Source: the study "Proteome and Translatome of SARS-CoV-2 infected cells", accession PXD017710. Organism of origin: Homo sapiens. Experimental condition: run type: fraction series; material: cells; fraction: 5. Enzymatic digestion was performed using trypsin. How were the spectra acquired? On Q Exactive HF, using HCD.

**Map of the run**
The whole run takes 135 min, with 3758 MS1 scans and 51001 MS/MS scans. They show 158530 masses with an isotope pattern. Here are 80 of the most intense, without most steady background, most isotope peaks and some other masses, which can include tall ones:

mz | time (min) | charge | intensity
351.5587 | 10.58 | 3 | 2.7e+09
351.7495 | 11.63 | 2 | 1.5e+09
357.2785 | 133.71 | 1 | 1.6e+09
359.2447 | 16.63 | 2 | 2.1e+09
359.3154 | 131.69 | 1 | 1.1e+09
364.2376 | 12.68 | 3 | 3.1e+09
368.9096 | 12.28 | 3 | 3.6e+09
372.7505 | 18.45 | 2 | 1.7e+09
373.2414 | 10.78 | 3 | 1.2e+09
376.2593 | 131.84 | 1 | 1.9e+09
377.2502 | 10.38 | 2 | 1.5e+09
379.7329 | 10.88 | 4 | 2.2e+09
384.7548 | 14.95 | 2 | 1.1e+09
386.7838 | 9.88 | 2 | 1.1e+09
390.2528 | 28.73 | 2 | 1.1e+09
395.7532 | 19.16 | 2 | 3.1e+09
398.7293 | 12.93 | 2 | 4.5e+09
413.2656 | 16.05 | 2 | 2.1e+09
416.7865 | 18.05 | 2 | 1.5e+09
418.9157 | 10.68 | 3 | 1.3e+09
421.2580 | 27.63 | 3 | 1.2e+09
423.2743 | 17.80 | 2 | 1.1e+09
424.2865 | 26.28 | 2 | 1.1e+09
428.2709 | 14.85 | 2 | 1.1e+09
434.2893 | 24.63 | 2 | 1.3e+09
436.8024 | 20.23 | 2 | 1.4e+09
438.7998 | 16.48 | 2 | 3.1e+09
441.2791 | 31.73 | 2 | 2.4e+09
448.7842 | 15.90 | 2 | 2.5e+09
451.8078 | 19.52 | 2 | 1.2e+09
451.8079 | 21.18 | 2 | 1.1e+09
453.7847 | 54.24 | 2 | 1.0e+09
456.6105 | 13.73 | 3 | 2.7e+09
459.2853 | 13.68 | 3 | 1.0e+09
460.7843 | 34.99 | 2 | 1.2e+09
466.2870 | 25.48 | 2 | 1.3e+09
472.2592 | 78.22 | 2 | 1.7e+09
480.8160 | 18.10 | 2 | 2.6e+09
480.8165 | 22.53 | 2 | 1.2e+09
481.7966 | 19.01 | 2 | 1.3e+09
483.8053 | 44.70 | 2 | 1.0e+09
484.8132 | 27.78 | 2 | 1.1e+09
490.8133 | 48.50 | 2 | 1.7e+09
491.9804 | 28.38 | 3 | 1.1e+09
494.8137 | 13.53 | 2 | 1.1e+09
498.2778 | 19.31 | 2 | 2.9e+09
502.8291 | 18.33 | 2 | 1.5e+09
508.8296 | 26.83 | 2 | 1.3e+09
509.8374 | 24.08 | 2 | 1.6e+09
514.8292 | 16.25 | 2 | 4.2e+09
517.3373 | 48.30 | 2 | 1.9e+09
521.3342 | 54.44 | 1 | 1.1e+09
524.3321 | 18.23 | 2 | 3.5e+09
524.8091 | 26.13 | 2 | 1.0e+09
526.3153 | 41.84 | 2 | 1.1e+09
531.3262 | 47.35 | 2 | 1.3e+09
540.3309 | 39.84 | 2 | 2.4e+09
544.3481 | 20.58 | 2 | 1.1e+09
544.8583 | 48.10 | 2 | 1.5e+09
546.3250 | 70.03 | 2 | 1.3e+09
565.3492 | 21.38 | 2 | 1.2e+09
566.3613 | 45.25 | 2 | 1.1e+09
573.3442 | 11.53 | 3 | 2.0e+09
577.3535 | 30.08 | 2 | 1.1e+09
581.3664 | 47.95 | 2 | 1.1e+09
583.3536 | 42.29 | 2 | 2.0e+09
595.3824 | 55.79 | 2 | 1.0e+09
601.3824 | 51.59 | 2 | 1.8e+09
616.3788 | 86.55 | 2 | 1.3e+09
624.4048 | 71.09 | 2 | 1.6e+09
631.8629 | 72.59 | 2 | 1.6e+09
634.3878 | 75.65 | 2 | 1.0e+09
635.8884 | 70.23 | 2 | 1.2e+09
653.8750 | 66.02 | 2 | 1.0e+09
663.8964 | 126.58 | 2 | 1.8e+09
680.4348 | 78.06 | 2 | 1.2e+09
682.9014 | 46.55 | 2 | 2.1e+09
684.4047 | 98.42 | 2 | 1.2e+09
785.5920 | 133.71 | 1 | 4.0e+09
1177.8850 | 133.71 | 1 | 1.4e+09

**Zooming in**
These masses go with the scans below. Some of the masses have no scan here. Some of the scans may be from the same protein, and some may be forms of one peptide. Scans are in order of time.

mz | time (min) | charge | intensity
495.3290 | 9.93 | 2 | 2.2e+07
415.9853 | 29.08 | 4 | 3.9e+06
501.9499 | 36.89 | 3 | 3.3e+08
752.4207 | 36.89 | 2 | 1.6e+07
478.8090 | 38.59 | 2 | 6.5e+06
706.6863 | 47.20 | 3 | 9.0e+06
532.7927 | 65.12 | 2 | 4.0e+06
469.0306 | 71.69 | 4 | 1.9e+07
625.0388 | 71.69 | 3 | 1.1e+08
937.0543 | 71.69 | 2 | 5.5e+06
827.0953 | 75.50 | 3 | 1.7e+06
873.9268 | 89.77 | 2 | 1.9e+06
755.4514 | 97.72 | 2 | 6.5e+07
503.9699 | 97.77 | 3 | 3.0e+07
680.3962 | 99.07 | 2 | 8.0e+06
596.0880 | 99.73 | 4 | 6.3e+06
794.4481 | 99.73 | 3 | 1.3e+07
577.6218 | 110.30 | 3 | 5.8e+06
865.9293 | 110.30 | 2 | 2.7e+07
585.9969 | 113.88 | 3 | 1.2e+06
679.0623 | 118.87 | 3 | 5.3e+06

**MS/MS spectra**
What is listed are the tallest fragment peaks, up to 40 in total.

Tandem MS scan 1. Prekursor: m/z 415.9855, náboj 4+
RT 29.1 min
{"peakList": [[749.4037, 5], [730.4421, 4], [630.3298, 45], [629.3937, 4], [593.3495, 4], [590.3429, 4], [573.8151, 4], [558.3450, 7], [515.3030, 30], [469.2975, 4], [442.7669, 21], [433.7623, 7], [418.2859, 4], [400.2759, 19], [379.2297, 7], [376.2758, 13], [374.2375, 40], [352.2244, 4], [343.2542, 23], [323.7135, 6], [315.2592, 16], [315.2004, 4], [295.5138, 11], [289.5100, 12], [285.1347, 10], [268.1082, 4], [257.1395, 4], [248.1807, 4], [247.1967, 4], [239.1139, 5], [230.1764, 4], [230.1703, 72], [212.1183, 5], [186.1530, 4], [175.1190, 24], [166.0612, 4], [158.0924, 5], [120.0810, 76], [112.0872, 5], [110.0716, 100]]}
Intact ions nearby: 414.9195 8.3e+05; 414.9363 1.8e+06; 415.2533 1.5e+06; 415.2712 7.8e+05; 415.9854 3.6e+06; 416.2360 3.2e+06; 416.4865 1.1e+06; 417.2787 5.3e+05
Likeliest peptide: [TMT6plex]-LGN[Deamidated]DFHTNK[TMT6plex]R
Conf.: very strong
Alternatives: -
Source protein: Small ribosomal subunit protein eS17 (RPS17, P08708)
Fragment assignments: H immonium = 110.0716 | R-17 immonium = 112.0872 | F immonium = 120.0810 | y1-17 = 158.0924 | y1 = 175.1190 | intact tag = 230.1703 | HT internal = 239.1139 | FH-28 internal = 257.1395 | FH internal = 285.1347 | y5^3 = 295.5138 | y3-17^2 = 315.2004 | a1 = 315.2592 | y3^2 = 323.7135 | b1 = 343.2542 | y4^2 = 374.2375 | b2 = 400.2759 | y5-18^2 = 433.7623 | y5^2 = 442.7669 | b3 = 515.3030 | y7^2 = 573.8151 | y3-17 = 629.3937 | b4 = 630.3298 | y4-17 = 730.4421

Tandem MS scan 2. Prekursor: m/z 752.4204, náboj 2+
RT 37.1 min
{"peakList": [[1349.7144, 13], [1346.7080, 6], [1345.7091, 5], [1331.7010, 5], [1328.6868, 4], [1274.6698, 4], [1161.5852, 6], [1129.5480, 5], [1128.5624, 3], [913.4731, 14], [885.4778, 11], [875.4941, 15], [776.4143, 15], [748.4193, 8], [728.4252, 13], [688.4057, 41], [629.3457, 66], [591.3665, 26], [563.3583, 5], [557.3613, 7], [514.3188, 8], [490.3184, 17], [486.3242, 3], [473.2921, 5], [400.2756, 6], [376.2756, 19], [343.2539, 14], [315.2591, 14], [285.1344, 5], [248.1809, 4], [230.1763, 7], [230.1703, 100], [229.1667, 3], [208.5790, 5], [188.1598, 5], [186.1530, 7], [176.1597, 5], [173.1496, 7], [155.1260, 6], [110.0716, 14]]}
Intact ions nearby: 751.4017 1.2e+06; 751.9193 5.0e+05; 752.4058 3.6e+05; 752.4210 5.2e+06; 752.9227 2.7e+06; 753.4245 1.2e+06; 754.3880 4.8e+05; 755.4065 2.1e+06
Likeliest peptide: [TMT6plex]-LGNDFHTNK[TMT6plex]
Conf.: very strong
Alternatives: -
Source protein: Small ribosomal subunit protein eS17 (RPS17, P08708)
Fragment assignments: H immonium = 110.0716 | intact tag = 230.1703 | FH internal = 285.1344 | a1 = 315.2591 | b1 = 343.2539 | y1 = 376.2756 | b2 = 400.2756 | y2-17 = 473.2921 | a3 = 486.3242 | y2 = 490.3184 | b3 = 514.3188 | y3 = 591.3665 | b4 = 629.3457 | y4 = 728.4252 | a5 = 748.4193 | b5 = 776.4143 | y5 = 875.4941 | a6 = 885.4778 | b6 = 913.4731 | b8 = 1128.5624 | y8 = 1161.5852

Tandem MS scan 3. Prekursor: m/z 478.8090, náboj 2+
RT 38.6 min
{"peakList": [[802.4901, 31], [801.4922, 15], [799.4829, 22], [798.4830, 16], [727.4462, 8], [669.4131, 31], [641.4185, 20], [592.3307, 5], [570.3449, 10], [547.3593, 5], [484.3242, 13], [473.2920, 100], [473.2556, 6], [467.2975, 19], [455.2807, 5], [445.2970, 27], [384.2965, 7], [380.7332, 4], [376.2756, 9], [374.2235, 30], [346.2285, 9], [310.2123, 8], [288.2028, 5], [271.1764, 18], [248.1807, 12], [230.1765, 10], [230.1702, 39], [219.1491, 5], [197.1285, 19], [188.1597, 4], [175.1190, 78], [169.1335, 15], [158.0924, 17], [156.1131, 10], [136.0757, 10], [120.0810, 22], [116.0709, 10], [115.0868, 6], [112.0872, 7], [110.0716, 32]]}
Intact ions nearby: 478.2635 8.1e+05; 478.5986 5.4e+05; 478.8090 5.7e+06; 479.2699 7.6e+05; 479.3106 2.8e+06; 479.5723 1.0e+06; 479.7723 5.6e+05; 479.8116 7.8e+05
Likeliest peptide: [TMT6plex]-GSVPVLR
Conf.: very strong
Alternatives: -
Source protein: DNA polymerase delta catalytic subunit (POLD1, P28340)
Fragment assignments: R-17 immonium = 112.0872 | y1-17 = 158.0924 | VP-28 internal = 169.1335 | y1 = 175.1190 | VP internal = 197.1285 | intact tag = 230.1702 | y2-17 = 271.1764 | y2 = 288.2028 | PVL internal = 310.2123 | a2 = 346.2285 | b2 = 374.2235 | a3 = 445.2970 | b3-18 = 455.2807 | y4-17 = 467.2975 | b3 = 473.2920 | y4 = 484.3242 | b4 = 570.3449 | a5 = 641.4185 | b5 = 669.4131

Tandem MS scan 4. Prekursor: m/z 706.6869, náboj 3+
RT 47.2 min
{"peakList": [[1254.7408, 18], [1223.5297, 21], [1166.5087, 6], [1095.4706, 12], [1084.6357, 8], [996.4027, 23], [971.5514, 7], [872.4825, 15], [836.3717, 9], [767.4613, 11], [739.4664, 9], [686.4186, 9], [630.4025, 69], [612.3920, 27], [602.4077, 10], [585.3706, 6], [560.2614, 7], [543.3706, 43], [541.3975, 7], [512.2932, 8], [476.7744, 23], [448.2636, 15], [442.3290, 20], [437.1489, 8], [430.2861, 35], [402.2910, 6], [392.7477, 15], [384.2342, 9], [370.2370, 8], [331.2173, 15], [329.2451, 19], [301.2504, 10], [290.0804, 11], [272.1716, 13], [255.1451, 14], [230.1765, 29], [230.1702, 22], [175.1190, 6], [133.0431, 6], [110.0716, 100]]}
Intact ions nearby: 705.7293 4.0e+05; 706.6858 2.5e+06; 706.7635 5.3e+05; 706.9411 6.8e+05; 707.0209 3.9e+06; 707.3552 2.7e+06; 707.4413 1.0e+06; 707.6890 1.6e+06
Likeliest peptide: [TMT6plex]-TVLSHQGAVC[Carbamidomethyl]EFC[Carbamidomethyl]QPR
Conf.: very strong
Alternatives: -
Source protein: DNA polymerase delta catalytic subunit (POLD1, P28340)
Fragment assignments: H immonium = 110.0716 | C(cam) immonium = 133.0431 | y1 = 175.1190 | intact tag = 230.1702 | y2-17 = 255.1451 | y2 = 272.1716 | C[Carbamidomethyl]E internal = 290.0804 | b1 = 331.2173 | b5^2 = 384.2342 | a2 = 402.2910 | b2 = 430.2861 | C[Carbamidomethyl]EF internal = 437.1489 | b6^2 = 448.2636 | b7^2 = 476.7744 | b8^2 = 512.2932 | b3 = 543.3706 | y4 = 560.2614 | a4 = 602.4077 | b4-18 = 612.3920 | b4 = 630.4025 | a5 = 739.4664 | b5 = 767.4613 | y6 = 836.3717 | y7 = 996.4027 | y8 = 1095.4706 | y9 = 1166.5087 | y10 = 1223.5297

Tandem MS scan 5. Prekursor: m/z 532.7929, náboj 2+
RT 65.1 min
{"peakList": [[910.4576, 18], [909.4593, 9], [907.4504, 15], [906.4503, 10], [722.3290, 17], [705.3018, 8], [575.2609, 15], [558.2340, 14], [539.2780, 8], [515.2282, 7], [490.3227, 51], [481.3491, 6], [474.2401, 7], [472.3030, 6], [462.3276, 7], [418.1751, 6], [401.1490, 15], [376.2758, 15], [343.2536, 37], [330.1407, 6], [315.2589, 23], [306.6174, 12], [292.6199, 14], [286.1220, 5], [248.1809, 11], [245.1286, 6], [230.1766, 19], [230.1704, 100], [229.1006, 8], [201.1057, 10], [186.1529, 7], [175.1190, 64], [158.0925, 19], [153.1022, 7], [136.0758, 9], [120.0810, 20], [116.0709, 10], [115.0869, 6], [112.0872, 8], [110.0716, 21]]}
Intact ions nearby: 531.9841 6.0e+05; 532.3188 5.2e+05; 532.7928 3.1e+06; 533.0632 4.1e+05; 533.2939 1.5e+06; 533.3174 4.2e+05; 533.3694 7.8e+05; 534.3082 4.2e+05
Likeliest peptide: [TMT6plex]-IFPMGDR
Conf.: strong
Alternatives: -
Source protein: Proteasome subunit beta type-3 (PSMB3, P49720)
Fragment assignments: R-17 immonium = 112.0872 | F immonium = 120.0810 | y1-17 = 158.0925 | y1 = 175.1190 | PM-28 internal = 201.1057 | PM internal = 229.1006 | intact tag = 230.1704 | FP internal = 245.1286 | PMG internal = 286.1220 | a1 = 315.2589 | y3-17 = 330.1407 | b1 = 343.2536 | PMGD internal = 401.1490 | a2 = 462.3276 | b2 = 490.3227 | y5-17 = 558.2340 | y5 = 575.2609 | y6-17 = 705.3018 | y6 = 722.3290

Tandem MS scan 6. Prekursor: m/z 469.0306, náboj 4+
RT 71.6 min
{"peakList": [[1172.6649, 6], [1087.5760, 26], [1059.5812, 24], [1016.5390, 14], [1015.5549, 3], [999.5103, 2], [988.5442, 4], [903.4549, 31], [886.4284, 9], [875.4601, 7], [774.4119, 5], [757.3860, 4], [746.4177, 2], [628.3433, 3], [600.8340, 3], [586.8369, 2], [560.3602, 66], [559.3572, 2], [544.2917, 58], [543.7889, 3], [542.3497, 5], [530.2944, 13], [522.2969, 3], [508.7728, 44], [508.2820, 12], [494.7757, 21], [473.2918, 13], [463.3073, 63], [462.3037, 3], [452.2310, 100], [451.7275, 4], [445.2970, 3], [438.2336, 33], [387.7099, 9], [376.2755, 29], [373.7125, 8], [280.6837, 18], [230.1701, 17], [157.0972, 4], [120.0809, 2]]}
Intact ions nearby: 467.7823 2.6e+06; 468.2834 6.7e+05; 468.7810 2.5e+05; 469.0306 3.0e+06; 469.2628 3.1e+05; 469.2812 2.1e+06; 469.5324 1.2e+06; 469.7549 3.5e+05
Likeliest peptide: [TMT6plex]-RVC[Carbamidomethyl]EEIAIIPSK[TMT6plex]
Conf.: very strong
Alternatives: -
Source protein: Small ribosomal subunit protein eS17 (RPS17, P08708)
Fragment assignments: intact tag = 230.1701 | y3^2 = 280.6837 | y1 = 376.2755 | b4^2 = 387.7099 | y2-18 = 445.2970 | b5^2 = 452.2310 | y2 = 463.3073 | b6^2 = 508.7728 | y3-18 = 542.3497 | b7^2 = 544.2917 | y3 = 560.3602 | b8^2 = 600.8340 | b3-17 = 628.3433 | a4 = 746.4177 | b4-17 = 757.3860 | b4 = 774.4119 | a5 = 875.4601 | b5-17 = 886.4284 | b5 = 903.4549 | a6 = 988.5442 | b6-17 = 999.5103 | b6 = 1016.5390 | a7 = 1059.5812 | b7 = 1087.5760

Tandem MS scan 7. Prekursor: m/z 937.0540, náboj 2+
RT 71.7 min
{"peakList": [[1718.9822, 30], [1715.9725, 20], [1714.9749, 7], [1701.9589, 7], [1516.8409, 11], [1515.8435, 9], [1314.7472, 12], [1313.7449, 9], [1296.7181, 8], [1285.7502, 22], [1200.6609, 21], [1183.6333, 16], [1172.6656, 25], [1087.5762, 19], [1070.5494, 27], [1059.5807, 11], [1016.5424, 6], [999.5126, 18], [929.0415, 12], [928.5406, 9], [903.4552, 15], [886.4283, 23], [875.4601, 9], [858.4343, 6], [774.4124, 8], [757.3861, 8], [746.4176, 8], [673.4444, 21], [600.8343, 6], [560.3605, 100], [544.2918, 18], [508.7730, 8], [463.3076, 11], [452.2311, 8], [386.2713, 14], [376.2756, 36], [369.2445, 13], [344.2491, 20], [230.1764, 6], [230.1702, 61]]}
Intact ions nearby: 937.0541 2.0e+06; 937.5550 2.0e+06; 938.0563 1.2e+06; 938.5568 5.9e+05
The same neutral mass as scan 6, at another charge and at about the same time. Shared peaks include scan 6's b6, b6^2, b7, b7^2, b8^2, y1, y2 and y3.
Likeliest peptide: [TMT6plex]-RVC[Carbamidomethyl]EEIAIIPSK[TMT6plex]
Conf.: very strong
Alternatives: -
Source protein: Small ribosomal subunit protein eS17 (RPS17, P08708)
Fragment assignments: intact tag = 230.1702 | y1 = 376.2756 | b1 = 386.2713 | y2 = 463.3076 | b6^2 = 508.7730 | b7^2 = 544.2918 | y3 = 560.3605 | b8^2 = 600.8343 | y4 = 673.4444 | a4 = 746.4176 | b4-17 = 757.3861 | b4 = 774.4124 | a5 = 875.4601 | b5-17 = 886.4283 | b5 = 903.4552 | p-17^2 = 928.5406 | p-17^2 iso1 = 929.0415 | b6-17 = 999.5126 | b6 = 1016.5424 | a7 = 1059.5807 | b7-17 = 1070.5494 | b7 = 1087.5762 | a8 = 1172.6656 | b8-17 = 1183.6333 | b8 = 1200.6609 | a9 = 1285.7502 | b9-17 = 1296.7181 | b9 = 1313.7449 | b9 iso1 = 1314.7472

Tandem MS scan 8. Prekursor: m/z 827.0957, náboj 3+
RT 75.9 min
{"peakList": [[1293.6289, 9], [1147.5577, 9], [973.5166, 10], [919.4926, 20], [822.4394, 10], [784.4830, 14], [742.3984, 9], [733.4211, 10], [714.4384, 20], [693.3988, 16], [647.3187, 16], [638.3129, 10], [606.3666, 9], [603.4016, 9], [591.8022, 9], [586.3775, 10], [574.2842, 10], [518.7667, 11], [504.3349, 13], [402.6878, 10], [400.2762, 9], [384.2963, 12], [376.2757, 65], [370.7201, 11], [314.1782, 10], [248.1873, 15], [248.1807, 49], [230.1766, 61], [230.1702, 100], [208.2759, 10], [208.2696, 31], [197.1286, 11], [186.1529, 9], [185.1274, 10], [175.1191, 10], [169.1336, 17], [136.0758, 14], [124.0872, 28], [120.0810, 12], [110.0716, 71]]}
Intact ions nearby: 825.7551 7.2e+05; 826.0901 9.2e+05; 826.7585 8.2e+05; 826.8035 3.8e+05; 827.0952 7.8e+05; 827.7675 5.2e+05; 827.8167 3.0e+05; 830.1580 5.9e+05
Likeliest peptide: [TMT6plex]-M[Oxidation]HLLYAVQGQMDEDVQK[TMT6plex]
Conf.: weak
Alternatives: -
Source protein: Ankycorbin (RAI14, Q9P0K7), if the peptide is right
Fragment assignments: H immonium = 110.0716 | Y immonium = 136.0758 | intact tag = 230.1702 | b3^2 = 314.1782 | b4^2 = 370.7201 | y1 = 376.2757 | y2 = 504.3349 | y3-17 = 586.3775 | y3 = 603.4016

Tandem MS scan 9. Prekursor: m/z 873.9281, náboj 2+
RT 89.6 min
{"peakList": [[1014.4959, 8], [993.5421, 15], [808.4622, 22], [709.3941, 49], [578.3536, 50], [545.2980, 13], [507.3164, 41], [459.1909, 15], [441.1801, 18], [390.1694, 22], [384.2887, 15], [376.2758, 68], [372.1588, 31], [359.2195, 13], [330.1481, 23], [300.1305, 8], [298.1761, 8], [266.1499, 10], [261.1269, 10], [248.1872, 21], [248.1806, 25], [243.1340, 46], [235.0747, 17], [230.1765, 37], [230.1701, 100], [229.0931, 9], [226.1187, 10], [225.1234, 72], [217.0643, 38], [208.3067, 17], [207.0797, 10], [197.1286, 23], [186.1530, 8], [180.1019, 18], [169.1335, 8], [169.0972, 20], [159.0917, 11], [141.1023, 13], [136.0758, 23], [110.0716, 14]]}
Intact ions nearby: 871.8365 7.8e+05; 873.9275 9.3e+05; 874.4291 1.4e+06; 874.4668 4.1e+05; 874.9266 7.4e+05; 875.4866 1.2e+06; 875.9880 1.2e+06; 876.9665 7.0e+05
Likeliest peptide: [Acetyl]-SIM[Oxidation]SYNGGAVMAMK[TMT6plex]
Conf.: very strong
Alternatives: -
Source protein: Proteasome subunit beta type-3 (PSMB3, P49720)
Fragment assignments: Y immonium = 136.0758 | M[Oxidation]S-28 internal = 207.0797 | M[Oxidation]S-18 internal = 217.0643 | b2-18 = 225.1234 | NGG internal = 229.0931 | intact tag = 230.1701 | M[Oxidation]S internal = 235.0747 | b2 = 243.1340 | IM[Oxidation] internal = 261.1269 | NGGA internal = 300.1305 | b3-18 = 372.1588 | y1 = 376.2758 | b3 = 390.1694 | b4-18 = 459.1909 | y2 = 507.3164 | y3 = 578.3536 | y4 = 709.3941 | y5 = 808.4622 | y8 = 993.5421

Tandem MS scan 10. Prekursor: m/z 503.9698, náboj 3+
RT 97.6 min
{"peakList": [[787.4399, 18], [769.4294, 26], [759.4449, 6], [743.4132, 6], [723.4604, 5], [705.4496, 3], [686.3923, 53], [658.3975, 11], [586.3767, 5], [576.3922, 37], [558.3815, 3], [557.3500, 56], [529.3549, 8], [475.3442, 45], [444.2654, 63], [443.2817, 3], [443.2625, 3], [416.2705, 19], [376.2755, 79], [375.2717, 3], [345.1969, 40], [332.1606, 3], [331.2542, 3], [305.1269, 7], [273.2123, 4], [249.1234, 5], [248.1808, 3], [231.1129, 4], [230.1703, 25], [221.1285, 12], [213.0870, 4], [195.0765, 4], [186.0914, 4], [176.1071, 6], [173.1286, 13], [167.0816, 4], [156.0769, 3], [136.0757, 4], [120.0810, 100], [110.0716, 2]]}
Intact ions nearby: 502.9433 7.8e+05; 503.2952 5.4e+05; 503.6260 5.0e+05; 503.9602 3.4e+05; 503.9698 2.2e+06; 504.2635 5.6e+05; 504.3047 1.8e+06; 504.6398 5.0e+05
Likeliest peptide: [TMT6plex]-DVLETFTVK[TMT6plex]
Conf.: very strong
Alternatives: -
Source protein: CD9 antigen (CD9, P21926)
Fragment assignments: F immonium = 120.0810 | TF-28 internal = 221.1285 | intact tag = 230.1703 | TF-18 internal = 231.1129 | TF internal = 249.1234 | b1 = 345.1969 | y1 = 376.2755 | a2 = 416.2705 | b2 = 444.2654 | y2 = 475.3442 | a3 = 529.3549 | b3 = 557.3500 | y3-18 = 558.3815 | y3 = 576.3922 | a4 = 658.3975 | b4 = 686.3923 | y4-18 = 705.4496 | y4 = 723.4604 | a5 = 759.4449 | b5-18 = 769.4294 | b5 = 787.4399

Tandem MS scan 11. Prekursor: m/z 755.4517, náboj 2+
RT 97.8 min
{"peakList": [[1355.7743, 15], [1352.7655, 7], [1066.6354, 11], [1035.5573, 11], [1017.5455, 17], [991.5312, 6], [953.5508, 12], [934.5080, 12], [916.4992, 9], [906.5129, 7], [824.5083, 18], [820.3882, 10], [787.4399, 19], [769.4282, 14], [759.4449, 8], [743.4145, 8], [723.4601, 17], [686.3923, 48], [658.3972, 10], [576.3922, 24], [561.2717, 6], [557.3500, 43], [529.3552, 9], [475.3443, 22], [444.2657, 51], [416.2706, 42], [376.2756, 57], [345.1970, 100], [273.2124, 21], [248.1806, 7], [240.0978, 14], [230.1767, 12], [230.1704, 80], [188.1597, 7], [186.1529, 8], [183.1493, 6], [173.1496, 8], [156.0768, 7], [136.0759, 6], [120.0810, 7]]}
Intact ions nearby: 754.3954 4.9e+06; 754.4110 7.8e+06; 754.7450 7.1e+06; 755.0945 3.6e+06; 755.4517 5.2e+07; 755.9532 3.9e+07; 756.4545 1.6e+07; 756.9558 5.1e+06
Same neutral mass as scan 10, at another charge and at about the same time. The peaks in common include that scan's b2, b3, b4, b5, y1, y2, y3 and y4.
Likeliest peptide: [TMT6plex]-DVLETFTVK[TMT6plex]
Conf.: very strong
Alternatives: -
Source protein: CD9 antigen (CD9, P21926)
Fragment assignments: F immonium = 120.0810 | intact tag = 230.1704 | b1 = 345.1970 | y1 = 376.2756 | a2 = 416.2706 | b2 = 444.2657 | y2 = 475.3443 | a3 = 529.3552 | b3 = 557.3500 | y3 = 576.3922 | a4 = 658.3972 | b4 = 686.3923 | y4 = 723.4601 | a5 = 759.4449 | b5-18 = 769.4282 | b5 = 787.4399 | y5 = 824.5083 | a6 = 906.5129 | b6-18 = 916.4992 | b6 = 934.5080 | y6 = 953.5508 | b7-18 = 1017.5455 | b7 = 1035.5573 | y7 = 1066.6354

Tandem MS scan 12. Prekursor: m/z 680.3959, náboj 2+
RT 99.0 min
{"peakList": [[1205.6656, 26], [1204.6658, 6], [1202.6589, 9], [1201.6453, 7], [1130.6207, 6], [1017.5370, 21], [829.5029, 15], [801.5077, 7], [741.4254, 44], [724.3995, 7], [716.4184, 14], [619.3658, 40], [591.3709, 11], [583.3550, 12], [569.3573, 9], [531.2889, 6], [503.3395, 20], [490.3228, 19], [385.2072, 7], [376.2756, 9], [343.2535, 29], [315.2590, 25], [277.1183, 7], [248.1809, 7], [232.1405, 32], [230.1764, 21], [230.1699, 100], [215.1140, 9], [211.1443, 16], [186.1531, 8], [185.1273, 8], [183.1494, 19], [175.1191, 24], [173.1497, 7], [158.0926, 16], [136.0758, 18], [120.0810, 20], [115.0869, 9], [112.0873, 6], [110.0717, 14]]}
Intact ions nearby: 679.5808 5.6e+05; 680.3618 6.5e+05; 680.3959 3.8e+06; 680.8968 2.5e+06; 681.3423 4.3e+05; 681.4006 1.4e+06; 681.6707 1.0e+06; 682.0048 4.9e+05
Likeliest peptide: [TMT6plex]-IFEPILGEGR
Conf.: very strong
Alternatives: -
Source protein: DNA polymerase delta catalytic subunit (POLD1, P28340)
Fragment assignments: R-17 immonium = 112.0873 | F immonium = 120.0810 | y1-17 = 158.0926 | y1 = 175.1191 | PI-28 internal = 183.1494 | PI internal = 211.1443 | y2-17 = 215.1140 | intact tag = 230.1699 | y2 = 232.1405 | FE internal = 277.1183 | a1 = 315.2590 | b1 = 343.2535 | b2 = 490.3228 | y5 = 531.2889 | a3 = 591.3709 | b3 = 619.3658 | b4 = 716.4184 | y7-17 = 724.3995 | y7 = 741.4254 | a5 = 801.5077 | b5 = 829.5029 | y9 = 1017.5370

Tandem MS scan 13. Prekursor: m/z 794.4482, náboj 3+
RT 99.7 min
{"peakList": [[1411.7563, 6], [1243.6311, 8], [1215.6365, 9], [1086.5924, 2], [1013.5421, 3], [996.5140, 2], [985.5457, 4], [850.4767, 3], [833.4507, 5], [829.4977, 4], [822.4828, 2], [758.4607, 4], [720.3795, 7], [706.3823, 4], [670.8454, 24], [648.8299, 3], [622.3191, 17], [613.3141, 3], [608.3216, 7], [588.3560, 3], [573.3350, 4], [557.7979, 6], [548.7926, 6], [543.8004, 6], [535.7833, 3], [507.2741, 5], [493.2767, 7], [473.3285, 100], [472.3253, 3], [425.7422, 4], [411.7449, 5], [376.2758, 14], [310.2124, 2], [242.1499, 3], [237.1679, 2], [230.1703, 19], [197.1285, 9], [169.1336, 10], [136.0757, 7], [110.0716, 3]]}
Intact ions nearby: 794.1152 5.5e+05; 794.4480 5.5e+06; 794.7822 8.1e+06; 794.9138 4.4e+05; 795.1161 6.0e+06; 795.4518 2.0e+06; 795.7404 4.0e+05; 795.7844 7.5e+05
Likeliest peptide: [TMT6plex]-RFGPYYTEPVIAGLDPK[TMT6plex]
Conf.: very strong
Alternatives: -
Source protein: Proteasome subunit beta type-3 (PSMB3, P49720)
Fragment assignments: Y immonium = 136.0757 | PV-28 internal = 169.1336 | PV internal = 197.1285 | intact tag = 230.1703 | y2^2 = 237.1679 | IAG internal = 242.1499 | PVI internal = 310.2124 | y1 = 376.2758 | b5^2 = 425.7422 | y2 = 473.3285 | b6^2 = 507.2741 | b7-18^2 = 548.7926 | b7^2 = 557.7979 | b3-17 = 573.3350 | y3 = 588.3560 | b8-18^2 = 613.3141 | b8^2 = 622.3191 | b9^2 = 670.8454 | b10^2 = 720.3795 | y5 = 758.4607 | a5 = 822.4828 | y6 = 829.4977 | b5-17 = 833.4507 | b5 = 850.4767 | a6 = 985.5457 | b6-17 = 996.5140 | b6 = 1013.5421 | a8 = 1215.6365 | b8 = 1243.6311

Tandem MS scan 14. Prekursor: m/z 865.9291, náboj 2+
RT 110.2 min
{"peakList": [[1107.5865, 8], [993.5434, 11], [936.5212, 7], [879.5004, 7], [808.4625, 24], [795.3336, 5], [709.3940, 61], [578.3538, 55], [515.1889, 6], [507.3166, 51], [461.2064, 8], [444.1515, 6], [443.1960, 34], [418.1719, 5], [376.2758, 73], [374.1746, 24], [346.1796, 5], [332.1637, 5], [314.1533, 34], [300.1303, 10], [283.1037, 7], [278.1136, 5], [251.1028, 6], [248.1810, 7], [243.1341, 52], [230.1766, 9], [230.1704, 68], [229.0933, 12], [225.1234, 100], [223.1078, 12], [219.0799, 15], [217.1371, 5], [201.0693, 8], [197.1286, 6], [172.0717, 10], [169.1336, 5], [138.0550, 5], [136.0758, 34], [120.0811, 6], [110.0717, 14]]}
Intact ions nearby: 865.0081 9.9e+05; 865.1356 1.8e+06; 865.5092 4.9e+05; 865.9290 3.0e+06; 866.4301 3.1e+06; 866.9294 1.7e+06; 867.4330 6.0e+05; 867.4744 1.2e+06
Against scan 9, the neutral mass is about 16.00 Da lighter. Shared peaks include scan 9's b2, y1, y2, y3, y4, y5 and y8. Moved by the same mass: scan 9's b3 to 374.1746.
Likeliest peptide: [Acetyl]-SIMSYNGGAVMAMK[TMT6plex]
Conf.: very strong
Alternatives: -
Source protein: Proteasome subunit beta type-3 (PSMB3, P49720)
Fragment assignments: Y immonium = 136.0758 | NG internal = 172.0717 | MS-18 internal = 201.0693 | MS internal = 219.0799 | SY-28 internal = 223.1078 | b2-18 = 225.1234 | NGG internal = 229.0933 | intact tag = 230.1704 | b2 = 243.1341 | SY internal = 251.1028 | YN internal = 278.1136 | NGGA internal = 300.1303 | IMS-18 internal = 314.1533 | IMS internal = 332.1637 | a3 = 346.1796 | b3 = 374.1746 | y1 = 376.2758 | b4-18 = 443.1960 | b4 = 461.2064 | y2 = 507.3166 | y3 = 578.3538 | y4 = 709.3940 | b7 = 795.3336 | y5 = 808.4625 | y6 = 879.5004 | y7 = 936.5212 | y8 = 993.5434 | y9 = 1107.5865

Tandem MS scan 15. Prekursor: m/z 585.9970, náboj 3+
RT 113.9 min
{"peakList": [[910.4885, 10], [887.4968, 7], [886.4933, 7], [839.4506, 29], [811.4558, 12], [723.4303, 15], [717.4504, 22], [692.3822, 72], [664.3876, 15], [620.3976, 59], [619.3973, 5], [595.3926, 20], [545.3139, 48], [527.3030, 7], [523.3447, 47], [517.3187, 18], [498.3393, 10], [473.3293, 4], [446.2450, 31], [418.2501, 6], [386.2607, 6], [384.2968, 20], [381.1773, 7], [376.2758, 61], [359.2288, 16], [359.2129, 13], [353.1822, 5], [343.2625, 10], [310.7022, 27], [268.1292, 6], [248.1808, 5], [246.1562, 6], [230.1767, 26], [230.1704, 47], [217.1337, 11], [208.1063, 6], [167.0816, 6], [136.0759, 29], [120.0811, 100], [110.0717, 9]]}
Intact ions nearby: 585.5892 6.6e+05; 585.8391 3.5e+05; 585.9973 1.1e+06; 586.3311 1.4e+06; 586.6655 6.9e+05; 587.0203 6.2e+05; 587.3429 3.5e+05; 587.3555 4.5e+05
Likeliest peptide: [TMT6plex]-ESVFFAEPPFK[TMT6plex]
Conf.: very strong
Alternatives: -
Source protein: Ankycorbin (RAI14, Q9P0K7)
Fragment assignments: F immonium = 120.0811 | intact tag = 230.1704 | y3^2 = 310.7022 | b1 = 359.2129 | y4^2 = 359.2288 | y1 = 376.2758 | a2 = 418.2501 | b2 = 446.2450 | a3 = 517.3187 | y2 = 523.3447 | b3-18 = 527.3030 | b3 = 545.3139 | y3 = 620.3976 | a4 = 664.3876 | b4 = 692.3822 | y4 = 717.4504 | a5 = 811.4558 | b5 = 839.4506 | b6 = 910.4885

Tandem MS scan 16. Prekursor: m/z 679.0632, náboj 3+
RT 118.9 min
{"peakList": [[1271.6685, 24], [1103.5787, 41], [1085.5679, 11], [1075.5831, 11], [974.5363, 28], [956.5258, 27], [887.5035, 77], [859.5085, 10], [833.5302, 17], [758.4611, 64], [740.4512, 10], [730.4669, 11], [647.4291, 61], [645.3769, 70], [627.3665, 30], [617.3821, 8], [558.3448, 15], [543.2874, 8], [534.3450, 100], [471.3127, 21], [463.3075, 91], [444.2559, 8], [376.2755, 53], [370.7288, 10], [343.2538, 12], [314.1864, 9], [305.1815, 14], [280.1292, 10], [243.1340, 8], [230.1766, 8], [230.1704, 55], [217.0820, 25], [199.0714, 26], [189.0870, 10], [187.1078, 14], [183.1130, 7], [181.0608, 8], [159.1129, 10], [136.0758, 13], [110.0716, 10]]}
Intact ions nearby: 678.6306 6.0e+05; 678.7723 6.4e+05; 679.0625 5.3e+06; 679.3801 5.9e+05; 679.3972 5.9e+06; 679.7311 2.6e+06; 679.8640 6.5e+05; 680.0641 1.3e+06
Likeliest peptide: [TMT6plex]-LQSSLESEVSVLASK[TMT6plex]
Conf.: very strong
Alternatives: -
Source protein: Ankycorbin (RAI14, Q9P0K7)
Fragment assignments: VS-28 internal = 159.1129 | VS internal = 187.1078 | ES-28 internal = 189.0870 | ES-18 internal = 199.0714 | ES internal = 217.0820 | intact tag = 230.1704 | LE internal = 243.1340 | b1 = 343.2538 | y1 = 376.2755 | y2 = 463.3075 | b2 = 471.3127 | y3 = 534.3450 | b3 = 558.3448 | a4 = 617.3821 | b4-18 = 627.3665 | b4 = 645.3769 | y4 = 647.4291 | a5 = 730.4669 | b5-18 = 740.4512 | b5 = 758.4611 | y6 = 833.5302 | a6 = 859.5085 | b6 = 887.5035 | b7-18 = 956.5258 | b7 = 974.5363 | a8 = 1075.5831 | b8-18 = 1085.5679 | b8 = 1103.5787 | b10-18 = 1271.6685

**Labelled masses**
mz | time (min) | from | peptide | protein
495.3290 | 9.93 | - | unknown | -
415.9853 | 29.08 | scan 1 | [TMT6plex]-LGN[Deamidated]DFHTNK[TMT6plex]R | RPS17
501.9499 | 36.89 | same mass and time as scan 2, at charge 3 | [TMT6plex]-LGNDFHTNK[TMT6plex] | RPS17
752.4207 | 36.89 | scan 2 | [TMT6plex]-LGNDFHTNK[TMT6plex] | RPS17
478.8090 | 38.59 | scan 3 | [TMT6plex]-GSVPVLR | POLD1
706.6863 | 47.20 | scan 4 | [TMT6plex]-TVLSHQGAVC[Carbamidomethyl]EFC[Carbamidomethyl]QPR | POLD1
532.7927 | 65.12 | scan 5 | [TMT6plex]-IFPMGDR | PSMB3
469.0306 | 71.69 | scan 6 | [TMT6plex]-RVC[Carbamidomethyl]EEIAIIPSK[TMT6plex] | RPS17
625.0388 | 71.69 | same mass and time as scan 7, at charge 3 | [TMT6plex]-RVC[Carbamidomethyl]EEIAIIPSK[TMT6plex] | RPS17
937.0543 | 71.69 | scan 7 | [TMT6plex]-RVC[Carbamidomethyl]EEIAIIPSK[TMT6plex] | RPS17
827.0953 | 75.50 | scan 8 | [TMT6plex]-M[Oxidation]HLLYAVQGQMDEDVQK[TMT6plex] (uncertain) | RAI14, if the peptide is right
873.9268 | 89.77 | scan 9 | [Acetyl]-SIM[Oxidation]SYNGGAVMAMK[TMT6plex] | PSMB3
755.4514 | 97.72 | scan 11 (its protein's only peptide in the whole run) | [TMT6plex]-DVLETFTVK[TMT6plex] | CD9 (rests on one peptide)
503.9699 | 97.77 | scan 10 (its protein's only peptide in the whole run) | [TMT6plex]-DVLETFTVK[TMT6plex] | CD9 (rests on one peptide)
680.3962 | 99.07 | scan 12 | [TMT6plex]-IFEPILGEGR | POLD1
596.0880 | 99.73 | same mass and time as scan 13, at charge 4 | [TMT6plex]-RFGPYYTEPVIAGLDPK[TMT6plex] | PSMB3
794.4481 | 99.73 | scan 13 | [TMT6plex]-RFGPYYTEPVIAGLDPK[TMT6plex] | PSMB3
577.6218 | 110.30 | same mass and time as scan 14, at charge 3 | [Acetyl]-SIMSYNGGAVMAMK[TMT6plex] | PSMB3
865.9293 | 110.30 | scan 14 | [Acetyl]-SIMSYNGGAVMAMK[TMT6plex] | PSMB3
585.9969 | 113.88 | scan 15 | [TMT6plex]-ESVFFAEPPFK[TMT6plex] | RAI14
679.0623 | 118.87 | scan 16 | [TMT6plex]-LQSSLESEVSVLASK[TMT6plex] | RAI14

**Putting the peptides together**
- Scans 1, 2, 6 and 7: 3 peptides of Small ribosomal subunit protein eS17 (RPS17, P08708). These scans cover residues 24-44 of its 135 residues.
- Scans 3, 4 and 12: 3 peptides of DNA polymerase delta catalytic subunit (POLD1, P28340). These scans cover residues 120-126, 969-978 and 1017-1032 of its 1107 residues.
- Scans 5, 9, 13 and 14: 3 peptides of Proteasome subunit beta type-3 (PSMB3, P49720). These scans cover residues 2-15, 42-48 and 99-115 of its 205 residues.
- Scans 15 and 16: 2 peptides of Ankycorbin (RAI14, Q9P0K7). These scans cover residues 303-313 and 792-806 of its 980 residues. Scan 8 may belong here too.